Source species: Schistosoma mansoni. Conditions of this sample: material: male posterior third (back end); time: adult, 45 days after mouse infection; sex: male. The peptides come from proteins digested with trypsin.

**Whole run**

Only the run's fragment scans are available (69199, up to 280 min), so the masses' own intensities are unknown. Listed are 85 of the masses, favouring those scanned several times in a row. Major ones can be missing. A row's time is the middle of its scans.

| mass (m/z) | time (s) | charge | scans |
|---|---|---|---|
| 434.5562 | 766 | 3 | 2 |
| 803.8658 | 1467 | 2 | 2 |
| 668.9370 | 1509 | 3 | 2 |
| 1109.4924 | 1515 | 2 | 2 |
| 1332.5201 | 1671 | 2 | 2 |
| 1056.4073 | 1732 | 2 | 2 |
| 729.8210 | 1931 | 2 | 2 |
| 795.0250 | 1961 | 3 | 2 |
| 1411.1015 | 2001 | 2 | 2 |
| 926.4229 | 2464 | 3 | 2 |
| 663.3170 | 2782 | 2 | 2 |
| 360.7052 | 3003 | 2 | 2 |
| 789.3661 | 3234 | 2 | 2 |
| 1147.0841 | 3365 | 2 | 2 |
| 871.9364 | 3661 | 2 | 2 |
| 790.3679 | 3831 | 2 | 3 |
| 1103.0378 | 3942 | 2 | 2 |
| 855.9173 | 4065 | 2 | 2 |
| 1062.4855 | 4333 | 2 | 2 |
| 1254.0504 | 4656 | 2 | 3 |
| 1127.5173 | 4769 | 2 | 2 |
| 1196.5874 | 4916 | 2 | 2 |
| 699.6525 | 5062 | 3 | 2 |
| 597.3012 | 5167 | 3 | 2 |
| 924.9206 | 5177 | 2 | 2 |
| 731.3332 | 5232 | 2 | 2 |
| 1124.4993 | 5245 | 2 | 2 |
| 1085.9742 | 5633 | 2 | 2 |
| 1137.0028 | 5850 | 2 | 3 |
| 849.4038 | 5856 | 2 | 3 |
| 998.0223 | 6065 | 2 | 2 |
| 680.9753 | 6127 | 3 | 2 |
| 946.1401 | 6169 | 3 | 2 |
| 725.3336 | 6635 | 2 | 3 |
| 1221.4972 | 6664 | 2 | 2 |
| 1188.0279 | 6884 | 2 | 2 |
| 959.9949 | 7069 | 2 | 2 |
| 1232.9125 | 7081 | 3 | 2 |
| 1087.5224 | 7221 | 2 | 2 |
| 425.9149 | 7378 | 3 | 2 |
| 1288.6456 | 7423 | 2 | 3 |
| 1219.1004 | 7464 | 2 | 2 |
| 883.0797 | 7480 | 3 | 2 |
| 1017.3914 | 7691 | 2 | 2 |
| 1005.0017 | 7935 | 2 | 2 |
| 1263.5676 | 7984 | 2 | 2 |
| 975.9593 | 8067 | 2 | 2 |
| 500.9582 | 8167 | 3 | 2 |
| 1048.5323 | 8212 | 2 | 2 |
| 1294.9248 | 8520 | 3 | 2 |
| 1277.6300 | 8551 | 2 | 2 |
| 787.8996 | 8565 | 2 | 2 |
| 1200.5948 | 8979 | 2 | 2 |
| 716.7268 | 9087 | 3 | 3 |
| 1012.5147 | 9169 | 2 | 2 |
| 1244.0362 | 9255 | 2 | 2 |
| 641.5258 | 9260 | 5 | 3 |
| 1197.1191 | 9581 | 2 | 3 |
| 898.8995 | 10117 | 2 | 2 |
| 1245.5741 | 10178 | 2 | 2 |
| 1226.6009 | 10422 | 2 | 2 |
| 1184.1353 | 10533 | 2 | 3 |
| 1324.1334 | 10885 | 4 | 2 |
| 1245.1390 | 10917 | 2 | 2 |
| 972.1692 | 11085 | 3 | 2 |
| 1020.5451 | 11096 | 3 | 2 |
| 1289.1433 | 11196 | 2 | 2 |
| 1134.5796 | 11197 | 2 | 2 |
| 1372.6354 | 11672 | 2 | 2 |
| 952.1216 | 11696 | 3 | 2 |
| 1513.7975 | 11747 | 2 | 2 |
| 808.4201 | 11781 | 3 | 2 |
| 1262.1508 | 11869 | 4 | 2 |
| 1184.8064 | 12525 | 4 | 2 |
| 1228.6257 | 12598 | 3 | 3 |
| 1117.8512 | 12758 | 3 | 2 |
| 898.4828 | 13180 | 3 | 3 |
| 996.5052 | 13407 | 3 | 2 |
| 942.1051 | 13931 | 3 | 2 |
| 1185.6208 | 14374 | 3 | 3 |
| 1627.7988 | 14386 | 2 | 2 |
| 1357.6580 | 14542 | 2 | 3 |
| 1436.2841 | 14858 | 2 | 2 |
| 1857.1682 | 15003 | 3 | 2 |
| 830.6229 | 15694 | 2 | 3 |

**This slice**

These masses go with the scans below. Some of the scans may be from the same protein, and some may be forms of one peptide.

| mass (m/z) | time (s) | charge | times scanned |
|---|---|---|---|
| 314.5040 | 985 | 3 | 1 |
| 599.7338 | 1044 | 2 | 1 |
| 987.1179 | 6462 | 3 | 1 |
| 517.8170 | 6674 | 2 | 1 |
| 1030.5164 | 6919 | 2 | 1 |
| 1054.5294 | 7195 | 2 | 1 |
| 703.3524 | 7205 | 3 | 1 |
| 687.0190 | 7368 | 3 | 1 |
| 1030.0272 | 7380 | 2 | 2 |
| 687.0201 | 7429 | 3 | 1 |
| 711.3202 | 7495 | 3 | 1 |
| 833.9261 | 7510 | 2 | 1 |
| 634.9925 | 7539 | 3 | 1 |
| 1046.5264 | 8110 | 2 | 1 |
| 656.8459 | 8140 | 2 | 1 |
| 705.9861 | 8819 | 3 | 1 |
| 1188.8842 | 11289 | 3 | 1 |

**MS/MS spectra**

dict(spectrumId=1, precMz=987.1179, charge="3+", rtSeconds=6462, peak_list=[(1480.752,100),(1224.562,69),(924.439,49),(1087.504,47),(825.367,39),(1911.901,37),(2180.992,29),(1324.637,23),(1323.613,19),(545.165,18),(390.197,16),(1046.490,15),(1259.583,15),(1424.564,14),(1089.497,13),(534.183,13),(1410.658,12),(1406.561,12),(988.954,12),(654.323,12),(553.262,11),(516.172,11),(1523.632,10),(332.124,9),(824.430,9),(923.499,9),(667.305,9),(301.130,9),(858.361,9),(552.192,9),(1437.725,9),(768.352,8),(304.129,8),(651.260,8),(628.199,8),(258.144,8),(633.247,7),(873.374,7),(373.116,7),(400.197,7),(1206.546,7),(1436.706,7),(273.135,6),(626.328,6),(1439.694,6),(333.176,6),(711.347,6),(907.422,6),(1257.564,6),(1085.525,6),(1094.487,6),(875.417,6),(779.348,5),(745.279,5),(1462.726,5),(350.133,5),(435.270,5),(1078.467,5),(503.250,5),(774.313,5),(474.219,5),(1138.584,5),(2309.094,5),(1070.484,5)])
First choice: EGYSDVKPC[Carbamidomethyl]DGDTVIVHYVGTNYGGEK (confident)
Annotation:
  258.144 y2-18
  273.135 int HY-28
  301.130 int HY
  332.124 b3-18
  333.176 y3
  350.133 b3
  373.116 int PC[Carbamidomethyl]D
  390.197 y4
  400.197 int VHY
  534.183 b5-18
  545.165 int PC[Carbamidomethyl]DGD
  552.192 b5
  553.262 y5
  633.247 b6-18
  651.260 b6
  667.305 y6
  768.352 y7
  779.348 b7
  825.367 y8
  907.422 y9-17
  924.439 y9
  1070.484 y10-17
  1087.504 y10
  1206.546 y11-18
  1224.562 y11
  1323.613 y12
  1406.561 b13-18
  1424.564 b13
  1436.706 y13
  1523.632 b14
  2180.992 y20
  2309.094 y21

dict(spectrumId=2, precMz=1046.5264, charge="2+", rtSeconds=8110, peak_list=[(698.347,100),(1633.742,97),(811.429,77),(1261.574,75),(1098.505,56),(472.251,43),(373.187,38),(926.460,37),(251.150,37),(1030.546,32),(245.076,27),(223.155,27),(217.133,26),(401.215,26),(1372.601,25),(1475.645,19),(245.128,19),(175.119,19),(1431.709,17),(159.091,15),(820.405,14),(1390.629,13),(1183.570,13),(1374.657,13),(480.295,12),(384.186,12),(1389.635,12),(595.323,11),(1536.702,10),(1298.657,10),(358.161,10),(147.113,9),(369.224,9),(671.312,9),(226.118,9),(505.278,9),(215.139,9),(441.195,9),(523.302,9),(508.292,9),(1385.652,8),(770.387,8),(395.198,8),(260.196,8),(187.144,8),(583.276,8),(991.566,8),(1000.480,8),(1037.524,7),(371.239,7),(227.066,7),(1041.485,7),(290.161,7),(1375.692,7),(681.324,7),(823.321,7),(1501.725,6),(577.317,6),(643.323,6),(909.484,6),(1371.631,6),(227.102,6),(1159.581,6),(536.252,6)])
First choice: HLSGISPFSEQMAYANVLK (confident)
Annotation:
  147.113 y1
  223.155 a2
  251.150 b2
  260.196 y2
  395.198 b4
  480.295 a5
  508.292 b5
  583.276 b11-18^2
  595.323 b6
  909.484 y8
  926.460 b9
  1037.524 precursor-18^2
  1183.570 b11
  1385.652 b13
Apparently also in the isolation window: EDLTPFQYGDDIPEAPER [z=2] - y1 175.119, b2 245.076, b3 358.161, y3 401.215, y4 472.251, y6 698.347, y7 811.429, y9 1041.485, y10 1098.505, y11 1261.574, y13 1536.702, y14 1633.742

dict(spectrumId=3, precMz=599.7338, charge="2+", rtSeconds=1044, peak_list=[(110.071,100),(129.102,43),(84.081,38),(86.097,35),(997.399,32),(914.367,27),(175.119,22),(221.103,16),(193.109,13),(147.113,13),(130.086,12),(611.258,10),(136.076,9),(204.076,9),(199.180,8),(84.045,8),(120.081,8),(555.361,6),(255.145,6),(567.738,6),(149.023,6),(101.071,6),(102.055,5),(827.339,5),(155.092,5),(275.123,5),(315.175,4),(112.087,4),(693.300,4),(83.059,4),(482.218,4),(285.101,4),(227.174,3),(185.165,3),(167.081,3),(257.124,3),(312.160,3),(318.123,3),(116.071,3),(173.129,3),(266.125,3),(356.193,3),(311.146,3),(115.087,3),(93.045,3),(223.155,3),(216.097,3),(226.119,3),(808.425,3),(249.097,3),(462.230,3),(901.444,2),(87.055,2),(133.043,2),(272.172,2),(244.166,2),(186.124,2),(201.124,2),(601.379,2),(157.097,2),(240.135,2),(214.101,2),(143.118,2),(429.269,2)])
First choice: HM[Oxidation]STDEFC[Carbamidomethyl]R (confident)
Annotation:
  84.045 imm. E-18
  102.055 imm. E
  110.071 imm. H
  112.087 imm. R-17
  120.081 imm. F
  133.043 imm. C(cam)
  175.119 y1
  221.103 b2-64
  285.101 b2
  318.123 y2-17
  482.218 y3
  567.738 precursor-64^2
  611.258 y4
  827.339 y6
  914.367 y7
  997.399 y8-64

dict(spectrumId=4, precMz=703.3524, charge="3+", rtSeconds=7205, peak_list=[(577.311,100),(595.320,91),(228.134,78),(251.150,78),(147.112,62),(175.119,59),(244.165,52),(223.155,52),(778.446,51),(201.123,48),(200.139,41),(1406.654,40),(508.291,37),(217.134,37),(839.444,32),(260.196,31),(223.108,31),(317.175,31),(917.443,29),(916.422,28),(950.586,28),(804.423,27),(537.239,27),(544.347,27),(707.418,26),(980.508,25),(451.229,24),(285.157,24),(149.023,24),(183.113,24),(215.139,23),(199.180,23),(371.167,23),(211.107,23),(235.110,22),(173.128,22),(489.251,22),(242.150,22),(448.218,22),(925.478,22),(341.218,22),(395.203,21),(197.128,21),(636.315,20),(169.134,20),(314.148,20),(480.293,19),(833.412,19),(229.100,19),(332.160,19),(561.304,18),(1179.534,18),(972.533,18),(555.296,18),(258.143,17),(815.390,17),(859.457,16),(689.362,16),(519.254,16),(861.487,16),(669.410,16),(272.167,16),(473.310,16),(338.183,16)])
Relative to scan 2, this peptide measures about 16.00 Da heavier. The peaks in common include scan 2's b2, b4, b5, b6, y1 and y2. Shifted by that mass: scan 2's y8 to 925.478.
First choice: HLSGISPFSEQM[Oxidation]AYANVLK (confident)
Annotation:
  147.112 y1
  223.155 a2
  251.150 b2
  258.143 int LSG
  260.196 y2
  285.157 int ANV
  314.148 int SPF-18
  332.160 int SPF
  338.183 b3
  395.203 b4
  448.218 int YANV
  473.310 y4
  480.293 a5
  508.291 b5
  519.254 b10-18^2
  544.347 y5
  577.311 b6-18
  595.320 b6
  707.418 y6
  778.446 y7
  839.444 b8
  861.487 y8-64
  916.422 b17-17^2
  925.478 y8

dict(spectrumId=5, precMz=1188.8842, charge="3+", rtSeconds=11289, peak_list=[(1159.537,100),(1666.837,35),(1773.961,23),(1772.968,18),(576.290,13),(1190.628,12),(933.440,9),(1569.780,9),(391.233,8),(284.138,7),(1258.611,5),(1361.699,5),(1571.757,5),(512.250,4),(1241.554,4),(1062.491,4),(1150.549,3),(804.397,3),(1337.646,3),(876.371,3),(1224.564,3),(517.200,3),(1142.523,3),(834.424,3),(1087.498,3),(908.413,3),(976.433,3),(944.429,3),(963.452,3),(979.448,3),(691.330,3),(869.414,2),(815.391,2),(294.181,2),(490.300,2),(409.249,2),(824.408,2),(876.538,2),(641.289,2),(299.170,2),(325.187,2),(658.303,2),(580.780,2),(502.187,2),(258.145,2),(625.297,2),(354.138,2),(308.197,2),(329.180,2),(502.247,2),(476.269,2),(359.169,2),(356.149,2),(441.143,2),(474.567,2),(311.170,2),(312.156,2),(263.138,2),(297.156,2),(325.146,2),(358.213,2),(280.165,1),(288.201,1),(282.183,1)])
First choice: NLTDSTEDVEVTYC[Carbamidomethyl]VGDPPLTVPEELDQC[Carbamidomethyl]LR (fairly confident)
Annotation:
  288.201 y2
  308.197 int PPL
  311.170 b3-18
  312.156 b3-17
  329.180 b3
  576.290 y4
  804.397 y6
  933.440 y7
  1062.491 y8
  1142.523 y9-17
  1159.537 y9
  1258.611 y10
  1569.780 y13
  1666.837 y14

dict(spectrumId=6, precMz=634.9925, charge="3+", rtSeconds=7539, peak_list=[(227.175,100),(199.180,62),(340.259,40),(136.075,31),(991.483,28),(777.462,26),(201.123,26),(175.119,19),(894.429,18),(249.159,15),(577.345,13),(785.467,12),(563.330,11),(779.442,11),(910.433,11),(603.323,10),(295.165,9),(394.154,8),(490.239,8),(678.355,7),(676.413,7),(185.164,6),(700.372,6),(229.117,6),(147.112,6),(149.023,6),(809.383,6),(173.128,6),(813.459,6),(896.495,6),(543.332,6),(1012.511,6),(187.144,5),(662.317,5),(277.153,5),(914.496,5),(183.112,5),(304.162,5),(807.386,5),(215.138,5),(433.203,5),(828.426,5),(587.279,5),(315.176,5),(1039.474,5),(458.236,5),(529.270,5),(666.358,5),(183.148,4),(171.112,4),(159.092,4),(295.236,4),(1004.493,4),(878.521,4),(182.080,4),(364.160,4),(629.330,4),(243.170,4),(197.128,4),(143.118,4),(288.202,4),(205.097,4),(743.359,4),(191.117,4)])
First choice: LDDELQYIVANGPAEQK (tentative)
Annotation:
  136.075 imm. Y
  147.112 y1
  201.123 a2
  229.117 b2
  629.330 y6
  743.359 y7
Apparently also in the isolation window: FADRIPITPSEDFQLR [z=3] - y1 175.119, y2 288.202, b4 490.239, y4 563.330, b5 603.323, y5 678.355, b7 813.459, y7 894.429, y8 991.483

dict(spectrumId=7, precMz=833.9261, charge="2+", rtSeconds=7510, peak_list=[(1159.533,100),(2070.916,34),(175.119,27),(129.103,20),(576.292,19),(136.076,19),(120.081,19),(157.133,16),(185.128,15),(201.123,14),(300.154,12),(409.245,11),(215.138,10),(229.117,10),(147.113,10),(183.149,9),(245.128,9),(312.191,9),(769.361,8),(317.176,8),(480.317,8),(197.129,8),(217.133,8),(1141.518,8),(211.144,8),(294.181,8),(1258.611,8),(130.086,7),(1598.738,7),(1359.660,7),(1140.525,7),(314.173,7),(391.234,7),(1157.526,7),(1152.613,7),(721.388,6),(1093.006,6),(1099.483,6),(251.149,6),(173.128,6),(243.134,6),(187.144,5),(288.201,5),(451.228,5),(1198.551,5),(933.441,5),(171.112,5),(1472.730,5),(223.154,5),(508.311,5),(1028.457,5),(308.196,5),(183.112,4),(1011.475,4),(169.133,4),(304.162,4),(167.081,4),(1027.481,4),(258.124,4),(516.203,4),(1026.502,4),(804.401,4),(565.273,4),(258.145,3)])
Compared with scan 5, the neutral mass is about 1897.79 Da lighter. The peaks in common include that scan's y2, y4, y6, y7, y9 and y10.
First choice: PPLTVPEELDQC[Carbamidomethyl]LR (confident)
Annotation:
  175.119 y1
  288.201 y2
  294.181 int PLT-18
  308.196 b3
  312.191 int PLT
  391.234 b4-18
  409.245 b4
  480.317 a5
  508.311 b5
  576.292 y4
  804.401 y6
  933.441 y7
  1141.518 y9-18
  1159.533 y9
  1258.611 y10
  1359.660 y11
  1472.730 y12

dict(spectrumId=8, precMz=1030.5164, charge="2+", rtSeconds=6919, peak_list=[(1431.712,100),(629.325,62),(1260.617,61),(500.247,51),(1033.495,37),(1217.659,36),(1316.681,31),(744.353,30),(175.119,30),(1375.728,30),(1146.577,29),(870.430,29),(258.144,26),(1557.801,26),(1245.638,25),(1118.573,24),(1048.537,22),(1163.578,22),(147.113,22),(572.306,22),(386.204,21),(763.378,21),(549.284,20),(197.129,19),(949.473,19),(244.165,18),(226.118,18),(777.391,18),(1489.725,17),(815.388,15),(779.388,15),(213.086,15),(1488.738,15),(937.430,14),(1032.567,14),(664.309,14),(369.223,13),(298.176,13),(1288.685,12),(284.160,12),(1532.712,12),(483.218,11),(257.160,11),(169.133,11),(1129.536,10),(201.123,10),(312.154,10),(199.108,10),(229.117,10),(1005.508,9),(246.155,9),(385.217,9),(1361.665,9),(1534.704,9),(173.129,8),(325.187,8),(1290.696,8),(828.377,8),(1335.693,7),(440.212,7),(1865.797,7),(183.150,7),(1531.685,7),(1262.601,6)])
First choice: RLDDELQYIVAN[Deamidated]GPAEQK (confident)
Annotation:
  147.113 y1
  201.123 int LD-28
  226.118 int GPA
  229.117 int LD
  257.160 y2-18
  258.144 y2-17
  385.217 b3
  386.204 y3-18
  483.218 b4-17
  500.247 b4
  572.306 y5
  629.325 y6
  744.353 y7
  815.388 y8
  870.430 b7
  1033.495 b8
  1146.577 b9
  1217.659 a10
  1245.638 b10
  1288.685 a11
  1316.681 b11
  1431.712 b12
  1488.738 b13

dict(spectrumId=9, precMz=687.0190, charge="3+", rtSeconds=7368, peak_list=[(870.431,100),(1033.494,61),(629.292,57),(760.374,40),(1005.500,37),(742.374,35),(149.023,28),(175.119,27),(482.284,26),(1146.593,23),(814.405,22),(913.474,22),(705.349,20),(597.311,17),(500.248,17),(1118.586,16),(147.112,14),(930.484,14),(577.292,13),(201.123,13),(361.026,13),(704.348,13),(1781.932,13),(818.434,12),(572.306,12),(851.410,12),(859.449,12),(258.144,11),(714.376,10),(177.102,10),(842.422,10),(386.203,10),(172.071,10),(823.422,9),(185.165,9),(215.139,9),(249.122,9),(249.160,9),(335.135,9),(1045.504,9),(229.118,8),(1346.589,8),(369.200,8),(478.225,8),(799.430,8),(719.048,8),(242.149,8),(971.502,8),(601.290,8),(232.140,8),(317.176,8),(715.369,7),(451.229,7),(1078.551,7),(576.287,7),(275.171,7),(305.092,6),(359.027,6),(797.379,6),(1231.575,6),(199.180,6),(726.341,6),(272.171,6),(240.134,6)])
Against scan 8, the neutral mass is about 0.98 Da lighter. The peaks in common include scan 8's b4, b7, b8, y1 and y5. Moved by the same mass: that scan's y8 to 814.405.
First choice: RLDDELQYIVANGPAEQK (confident)
Annotation:
  147.112 y1
  201.123 int LD-28
  229.118 int LD
  242.149 int LQ
  258.144 y2-17
  275.171 y2
  386.203 y3-18
  500.248 b4
  572.306 y5
  629.292 b5
  714.376 a6
  726.341 y7-17
  742.374 b6
  797.379 y8-17
  814.405 y8
  870.431 b7
  913.474 y9
  1005.500 a8
  1033.494 b8
Apparently also in the isolation window: NGYGFVEFDNEKDADDAVYDLHGR [z=4] - b2 172.071, y1 175.119, y2 232.140, b3 335.135, y3 369.200, y4 482.284, y5 597.311, y6 760.374, y8 930.484, y9 1045.504, y11 1231.575, y12 1346.589

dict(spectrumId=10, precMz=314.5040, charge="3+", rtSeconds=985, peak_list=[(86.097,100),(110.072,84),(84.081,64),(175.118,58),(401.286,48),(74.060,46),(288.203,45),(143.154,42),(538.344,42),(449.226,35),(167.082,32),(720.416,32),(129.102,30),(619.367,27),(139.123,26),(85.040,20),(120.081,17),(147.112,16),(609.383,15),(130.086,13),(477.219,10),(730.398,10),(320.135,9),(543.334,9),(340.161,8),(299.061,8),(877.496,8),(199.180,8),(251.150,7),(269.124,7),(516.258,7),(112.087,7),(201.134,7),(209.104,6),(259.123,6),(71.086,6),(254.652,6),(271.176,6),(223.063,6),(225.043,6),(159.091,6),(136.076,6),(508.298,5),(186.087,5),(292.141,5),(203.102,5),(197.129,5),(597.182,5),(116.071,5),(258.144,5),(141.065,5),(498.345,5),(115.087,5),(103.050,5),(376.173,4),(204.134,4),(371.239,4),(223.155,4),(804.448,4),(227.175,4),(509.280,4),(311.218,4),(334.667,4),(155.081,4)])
First choice: M[Oxidation]GQAHLLR (confident)
Annotation:
  86.097 imm. L/I
  110.072 imm. H
  112.087 imm. R-17
  141.065 b2-64
  175.118 y1
  186.087 int GQ
  199.180 int LL-28
  209.104 int AH
  223.155 int HL-28
  227.175 int LL
  251.150 int HL
  269.124 b3-64
  271.176 y2-17
  288.203 y2
  340.161 b4-64
  401.286 y3
  477.219 b5-64
  538.344 y4
  609.383 y5
  720.416 y6-17

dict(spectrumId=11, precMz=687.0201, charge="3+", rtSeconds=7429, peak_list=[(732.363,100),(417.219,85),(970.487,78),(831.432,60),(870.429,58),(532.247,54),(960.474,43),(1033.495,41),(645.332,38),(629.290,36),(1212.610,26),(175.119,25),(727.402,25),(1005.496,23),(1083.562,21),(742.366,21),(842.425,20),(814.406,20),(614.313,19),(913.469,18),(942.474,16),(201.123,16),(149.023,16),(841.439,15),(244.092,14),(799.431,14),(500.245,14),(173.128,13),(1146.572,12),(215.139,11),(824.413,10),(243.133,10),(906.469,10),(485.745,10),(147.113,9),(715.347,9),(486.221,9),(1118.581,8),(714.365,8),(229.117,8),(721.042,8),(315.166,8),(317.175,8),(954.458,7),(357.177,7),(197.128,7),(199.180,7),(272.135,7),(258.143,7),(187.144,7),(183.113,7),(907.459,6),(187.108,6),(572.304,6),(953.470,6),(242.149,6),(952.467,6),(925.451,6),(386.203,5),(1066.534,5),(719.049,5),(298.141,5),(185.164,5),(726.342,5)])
The same precursor as scan 9. Recurring here: that scan's b5, b6, b7, b8, y1, y5, y8 and y9.
First choice: RLDDELQYIVANGPAEQK (confident)
Annotation:
  147.113 y1
  258.143 y2-17
  298.141 int PAE
  315.166 y6^2
  386.203 y3-18
  486.221 int DELQ
  500.245 b4
  572.304 y5
  629.290 b5
  726.342 y7-17
  742.366 b6
  814.406 y8
  870.429 b7
  913.469 y9
  1005.496 a8
  1033.495 b8
  1118.581 a9
  1146.572 b9

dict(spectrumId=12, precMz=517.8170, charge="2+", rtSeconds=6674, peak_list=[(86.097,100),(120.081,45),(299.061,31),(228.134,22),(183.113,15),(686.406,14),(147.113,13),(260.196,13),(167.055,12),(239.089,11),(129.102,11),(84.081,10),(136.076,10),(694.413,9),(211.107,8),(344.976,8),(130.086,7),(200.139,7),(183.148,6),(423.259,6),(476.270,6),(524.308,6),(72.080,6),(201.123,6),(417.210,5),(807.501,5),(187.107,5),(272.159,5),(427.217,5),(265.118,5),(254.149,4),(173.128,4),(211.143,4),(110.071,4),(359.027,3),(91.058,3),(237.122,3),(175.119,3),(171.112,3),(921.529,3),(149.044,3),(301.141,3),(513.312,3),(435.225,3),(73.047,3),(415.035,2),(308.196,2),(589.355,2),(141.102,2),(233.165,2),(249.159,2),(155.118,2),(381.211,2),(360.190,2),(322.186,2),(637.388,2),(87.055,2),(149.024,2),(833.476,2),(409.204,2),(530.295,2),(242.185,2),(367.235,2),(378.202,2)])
First choice: LNLGLTYLK (confident)
Annotation:
  84.081 imm. K-17
  86.097 imm. L/I
  87.055 imm. N
  129.102 y1-18
  130.086 y1-17
  136.076 imm. Y
  147.113 y1
  171.112 int LG
  200.139 a2
  211.107 b2-17
  228.134 b2
  237.122 int TY-28
  242.185 y2-18
  254.149 int GLT-18
  260.196 y2
  265.118 int TY
  272.159 int GLT
  360.190 int LTY-18
  378.202 int LTY
  381.211 b4-17
  423.259 y3
  435.225 int GLTY
  524.308 y4
  637.388 y5
  694.413 y6
  807.501 y7

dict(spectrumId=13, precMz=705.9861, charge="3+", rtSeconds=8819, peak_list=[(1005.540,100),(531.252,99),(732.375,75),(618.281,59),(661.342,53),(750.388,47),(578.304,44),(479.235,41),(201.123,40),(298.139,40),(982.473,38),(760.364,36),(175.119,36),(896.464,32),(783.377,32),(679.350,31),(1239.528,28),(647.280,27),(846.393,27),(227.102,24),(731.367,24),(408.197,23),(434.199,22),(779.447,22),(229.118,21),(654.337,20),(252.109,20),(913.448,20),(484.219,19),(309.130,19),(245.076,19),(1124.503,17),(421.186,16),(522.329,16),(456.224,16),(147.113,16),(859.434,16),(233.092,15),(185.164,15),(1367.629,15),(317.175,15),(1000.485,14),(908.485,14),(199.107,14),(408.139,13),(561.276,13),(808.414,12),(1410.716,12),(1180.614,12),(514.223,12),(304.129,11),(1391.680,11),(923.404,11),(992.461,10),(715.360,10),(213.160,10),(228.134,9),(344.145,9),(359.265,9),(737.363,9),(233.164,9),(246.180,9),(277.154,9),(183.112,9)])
First choice: VEDEYLKDFMDLSPSGDR (confident)
Annotation:
  175.119 y1
  201.123 a2
  229.118 b2
  344.145 b3
  408.139 int DEY
  434.199 y4
  514.223 y5-17
  531.252 y5
  618.281 y6
  731.367 y7
  846.393 y8
  992.461 b8
  1124.503 y10
  1239.528 y11
  1367.629 y12

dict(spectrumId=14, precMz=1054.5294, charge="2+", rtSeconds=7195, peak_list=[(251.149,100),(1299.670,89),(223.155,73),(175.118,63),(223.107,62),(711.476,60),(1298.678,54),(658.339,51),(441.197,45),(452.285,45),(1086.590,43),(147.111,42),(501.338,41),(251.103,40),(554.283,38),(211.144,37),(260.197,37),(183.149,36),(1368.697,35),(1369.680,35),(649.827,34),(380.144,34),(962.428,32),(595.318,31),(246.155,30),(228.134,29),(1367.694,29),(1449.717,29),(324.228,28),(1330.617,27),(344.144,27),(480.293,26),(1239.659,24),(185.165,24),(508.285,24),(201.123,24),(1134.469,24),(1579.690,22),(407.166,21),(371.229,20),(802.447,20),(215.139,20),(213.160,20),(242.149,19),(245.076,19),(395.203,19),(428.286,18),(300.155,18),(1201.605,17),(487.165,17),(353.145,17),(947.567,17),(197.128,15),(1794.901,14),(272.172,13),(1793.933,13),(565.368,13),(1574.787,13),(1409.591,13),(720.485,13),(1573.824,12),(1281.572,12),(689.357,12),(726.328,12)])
Same neutral mass as scan 4, in a different charge state and at about the same time. Shared peaks include scan 4's b2, b4, b5, b6, y1 and y2.
First choice: HLSGISPFSEQM[Oxidation]AYANVLK (fairly confident)
Annotation:
  147.111 y1
  223.155 a2
  251.149 b2
  260.197 y2
  395.203 b4
  480.293 a5
  508.285 b5
  595.318 b6
  1330.617 b12

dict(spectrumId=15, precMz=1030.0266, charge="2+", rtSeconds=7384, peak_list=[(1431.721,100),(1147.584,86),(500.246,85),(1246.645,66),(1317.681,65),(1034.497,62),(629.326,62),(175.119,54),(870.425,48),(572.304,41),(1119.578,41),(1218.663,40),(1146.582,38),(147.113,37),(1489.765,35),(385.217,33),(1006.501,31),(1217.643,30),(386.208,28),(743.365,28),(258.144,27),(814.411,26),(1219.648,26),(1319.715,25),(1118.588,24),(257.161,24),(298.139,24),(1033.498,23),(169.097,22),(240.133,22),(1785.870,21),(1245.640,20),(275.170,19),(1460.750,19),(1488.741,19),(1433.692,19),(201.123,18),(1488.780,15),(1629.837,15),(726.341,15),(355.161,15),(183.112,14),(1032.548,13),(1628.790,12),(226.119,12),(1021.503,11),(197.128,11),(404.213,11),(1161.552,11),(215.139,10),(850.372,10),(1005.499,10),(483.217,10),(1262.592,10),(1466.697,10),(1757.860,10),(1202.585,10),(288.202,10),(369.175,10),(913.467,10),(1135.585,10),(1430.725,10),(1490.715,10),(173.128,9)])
Same neutral mass as scan 11, in a different charge state. The peaks in common include that scan's b4, b7, b8, b9, y1, y5, y8 and y9.
First choice: RLDDELQYIVANGPAEQK (confident)
Annotation:
  147.113 y1
  226.119 int GPA
  257.161 y2-18
  258.144 y2-17
  275.170 y2
  298.139 int PAE
  355.161 int GPAE
  385.217 b3
  386.208 y3-18
  404.213 y3
  483.217 b4-17
  500.246 b4
  572.304 y5
  629.326 y6
  726.341 y7-17
  743.365 y7
  814.411 y8
  870.425 b7
  913.467 y9
  1005.499 a8
  1021.503 precursor-17^2
  1033.498 b8
  1118.588 a9
  1146.582 b9
  1217.643 a10
  1245.640 b10
  1317.681 y12
  1430.725 b12

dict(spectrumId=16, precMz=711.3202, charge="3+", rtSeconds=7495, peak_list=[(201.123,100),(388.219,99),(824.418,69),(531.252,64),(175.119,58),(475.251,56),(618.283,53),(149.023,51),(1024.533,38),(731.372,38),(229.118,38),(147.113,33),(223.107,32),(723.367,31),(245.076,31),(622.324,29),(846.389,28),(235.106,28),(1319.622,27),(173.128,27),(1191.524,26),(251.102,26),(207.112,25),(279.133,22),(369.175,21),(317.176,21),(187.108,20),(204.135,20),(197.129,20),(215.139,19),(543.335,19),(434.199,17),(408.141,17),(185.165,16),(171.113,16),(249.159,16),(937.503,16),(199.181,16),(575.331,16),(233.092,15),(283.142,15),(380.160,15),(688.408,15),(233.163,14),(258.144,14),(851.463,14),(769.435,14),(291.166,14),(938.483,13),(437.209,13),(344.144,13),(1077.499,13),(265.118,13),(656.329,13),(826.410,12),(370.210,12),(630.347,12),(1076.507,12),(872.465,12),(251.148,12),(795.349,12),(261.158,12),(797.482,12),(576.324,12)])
Relative to scan 13, this peptide measures about 16.00 Da heavier. The peaks in common include scan 13's b2, b3, y1, y4, y5, y6, y7 and y8.
First choice: VEDEYLKDFM[Oxidation]DLSPSGDR (fairly confident)
Annotation:
  175.119 y1
  201.123 a2
  229.118 b2
  344.144 b3
  408.141 int DEY
  434.199 y4
  531.252 y5
  618.283 y6
  731.372 y7
  846.389 y8
  1076.507 y10-64
  1191.524 y11-64
  1319.622 y12-64

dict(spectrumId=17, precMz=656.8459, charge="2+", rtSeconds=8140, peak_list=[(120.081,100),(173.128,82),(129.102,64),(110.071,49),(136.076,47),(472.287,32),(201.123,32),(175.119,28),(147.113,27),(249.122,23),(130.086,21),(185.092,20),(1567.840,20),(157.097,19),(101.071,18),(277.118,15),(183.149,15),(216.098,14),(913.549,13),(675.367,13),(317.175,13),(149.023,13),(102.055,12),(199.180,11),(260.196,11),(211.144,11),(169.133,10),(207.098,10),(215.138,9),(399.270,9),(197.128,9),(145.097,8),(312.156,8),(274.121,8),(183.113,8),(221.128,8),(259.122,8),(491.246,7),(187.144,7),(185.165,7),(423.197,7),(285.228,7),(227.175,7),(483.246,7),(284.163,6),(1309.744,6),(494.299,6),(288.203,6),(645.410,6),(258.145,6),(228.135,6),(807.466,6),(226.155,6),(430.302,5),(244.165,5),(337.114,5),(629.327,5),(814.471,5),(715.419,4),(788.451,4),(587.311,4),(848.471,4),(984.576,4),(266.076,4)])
First choice: FEFTIGN[Deamidated]GSVIK (leaning)
Annotation:
  102.055 imm. E
  120.081 imm. F
  129.102 y1-18
  130.086 y1-17
  147.113 y1
  249.122 a2
  260.196 y2
  277.118 b2
  491.246 int EFTI
  675.367 y7
  788.451 y8

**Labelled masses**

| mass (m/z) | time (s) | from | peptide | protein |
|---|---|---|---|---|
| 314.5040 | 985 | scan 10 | M[Oxidation]GQAHLLR | peptidylprolyl isomerase (G4VD59) |
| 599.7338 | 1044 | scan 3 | HM[Oxidation]STDEFC[Carbamidomethyl]R | peptidylprolyl isomerase (G4VD59) |
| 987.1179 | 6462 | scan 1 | EGYSDVKPC[Carbamidomethyl]DGDTVIVHYVGTNYGGEK | peptidylprolyl isomerase (G4VD59) |
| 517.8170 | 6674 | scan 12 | LNLGLTYLK | peptidylprolyl isomerase (G4VD59) |
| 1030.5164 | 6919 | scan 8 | RLDDELQYIVAN[Deamidated]GPAEQK | peptidylprolyl isomerase (G4VD59) |
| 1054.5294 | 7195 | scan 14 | HLSGISPFSEQM[Oxidation]AYANVLK | peptidylprolyl isomerase (G4VD59) |
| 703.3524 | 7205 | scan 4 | HLSGISPFSEQM[Oxidation]AYANVLK | peptidylprolyl isomerase (G4VD59) |
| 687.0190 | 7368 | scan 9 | RLDDELQYIVANGPAEQK | peptidylprolyl isomerase (G4VD59) |
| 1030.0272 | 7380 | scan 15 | RLDDELQYIVANGPAEQK | peptidylprolyl isomerase (G4VD59) |
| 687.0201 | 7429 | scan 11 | RLDDELQYIVANGPAEQK | peptidylprolyl isomerase (G4VD59) |
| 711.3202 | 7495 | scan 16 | VEDEYLKDFM[Oxidation]DLSPSGDR | peptidylprolyl isomerase (G4VD59) |
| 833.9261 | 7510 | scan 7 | PPLTVPEELDQC[Carbamidomethyl]LR | peptidylprolyl isomerase (G4VD59) |
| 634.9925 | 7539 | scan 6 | LDDELQYIVANGPAEQK (uncertain) | peptidylprolyl isomerase (G4VD59), if the peptide is right |
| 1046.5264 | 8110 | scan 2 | HLSGISPFSEQMAYANVLK | peptidylprolyl isomerase (G4VD59) |
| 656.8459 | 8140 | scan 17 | FEFTIGN[Deamidated]GSVIK (uncertain) | peptidylprolyl isomerase (G4VD59), if the peptide is right |
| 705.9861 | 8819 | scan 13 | VEDEYLKDFMDLSPSGDR | peptidylprolyl isomerase (G4VD59) |
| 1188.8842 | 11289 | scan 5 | NLTDSTEDVEVTYC[Carbamidomethyl]VGDPPLTVPEELDQC[Carbamidomethyl]LR | peptidylprolyl isomerase (G4VD59) |

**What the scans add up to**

- Scans 1, 2, 3, 4, 5, 7, 8, 9, 10, 11, 12, 13, 14, 15 and 16: 9 peptides of peptidylprolyl isomerase (G4VD59). These scans cover residues 15-32, 41-67, 172-211, 244-262, 283-300, 311-319 and 347-354 of its 430 residues. Scans 6 and 17 may belong here too.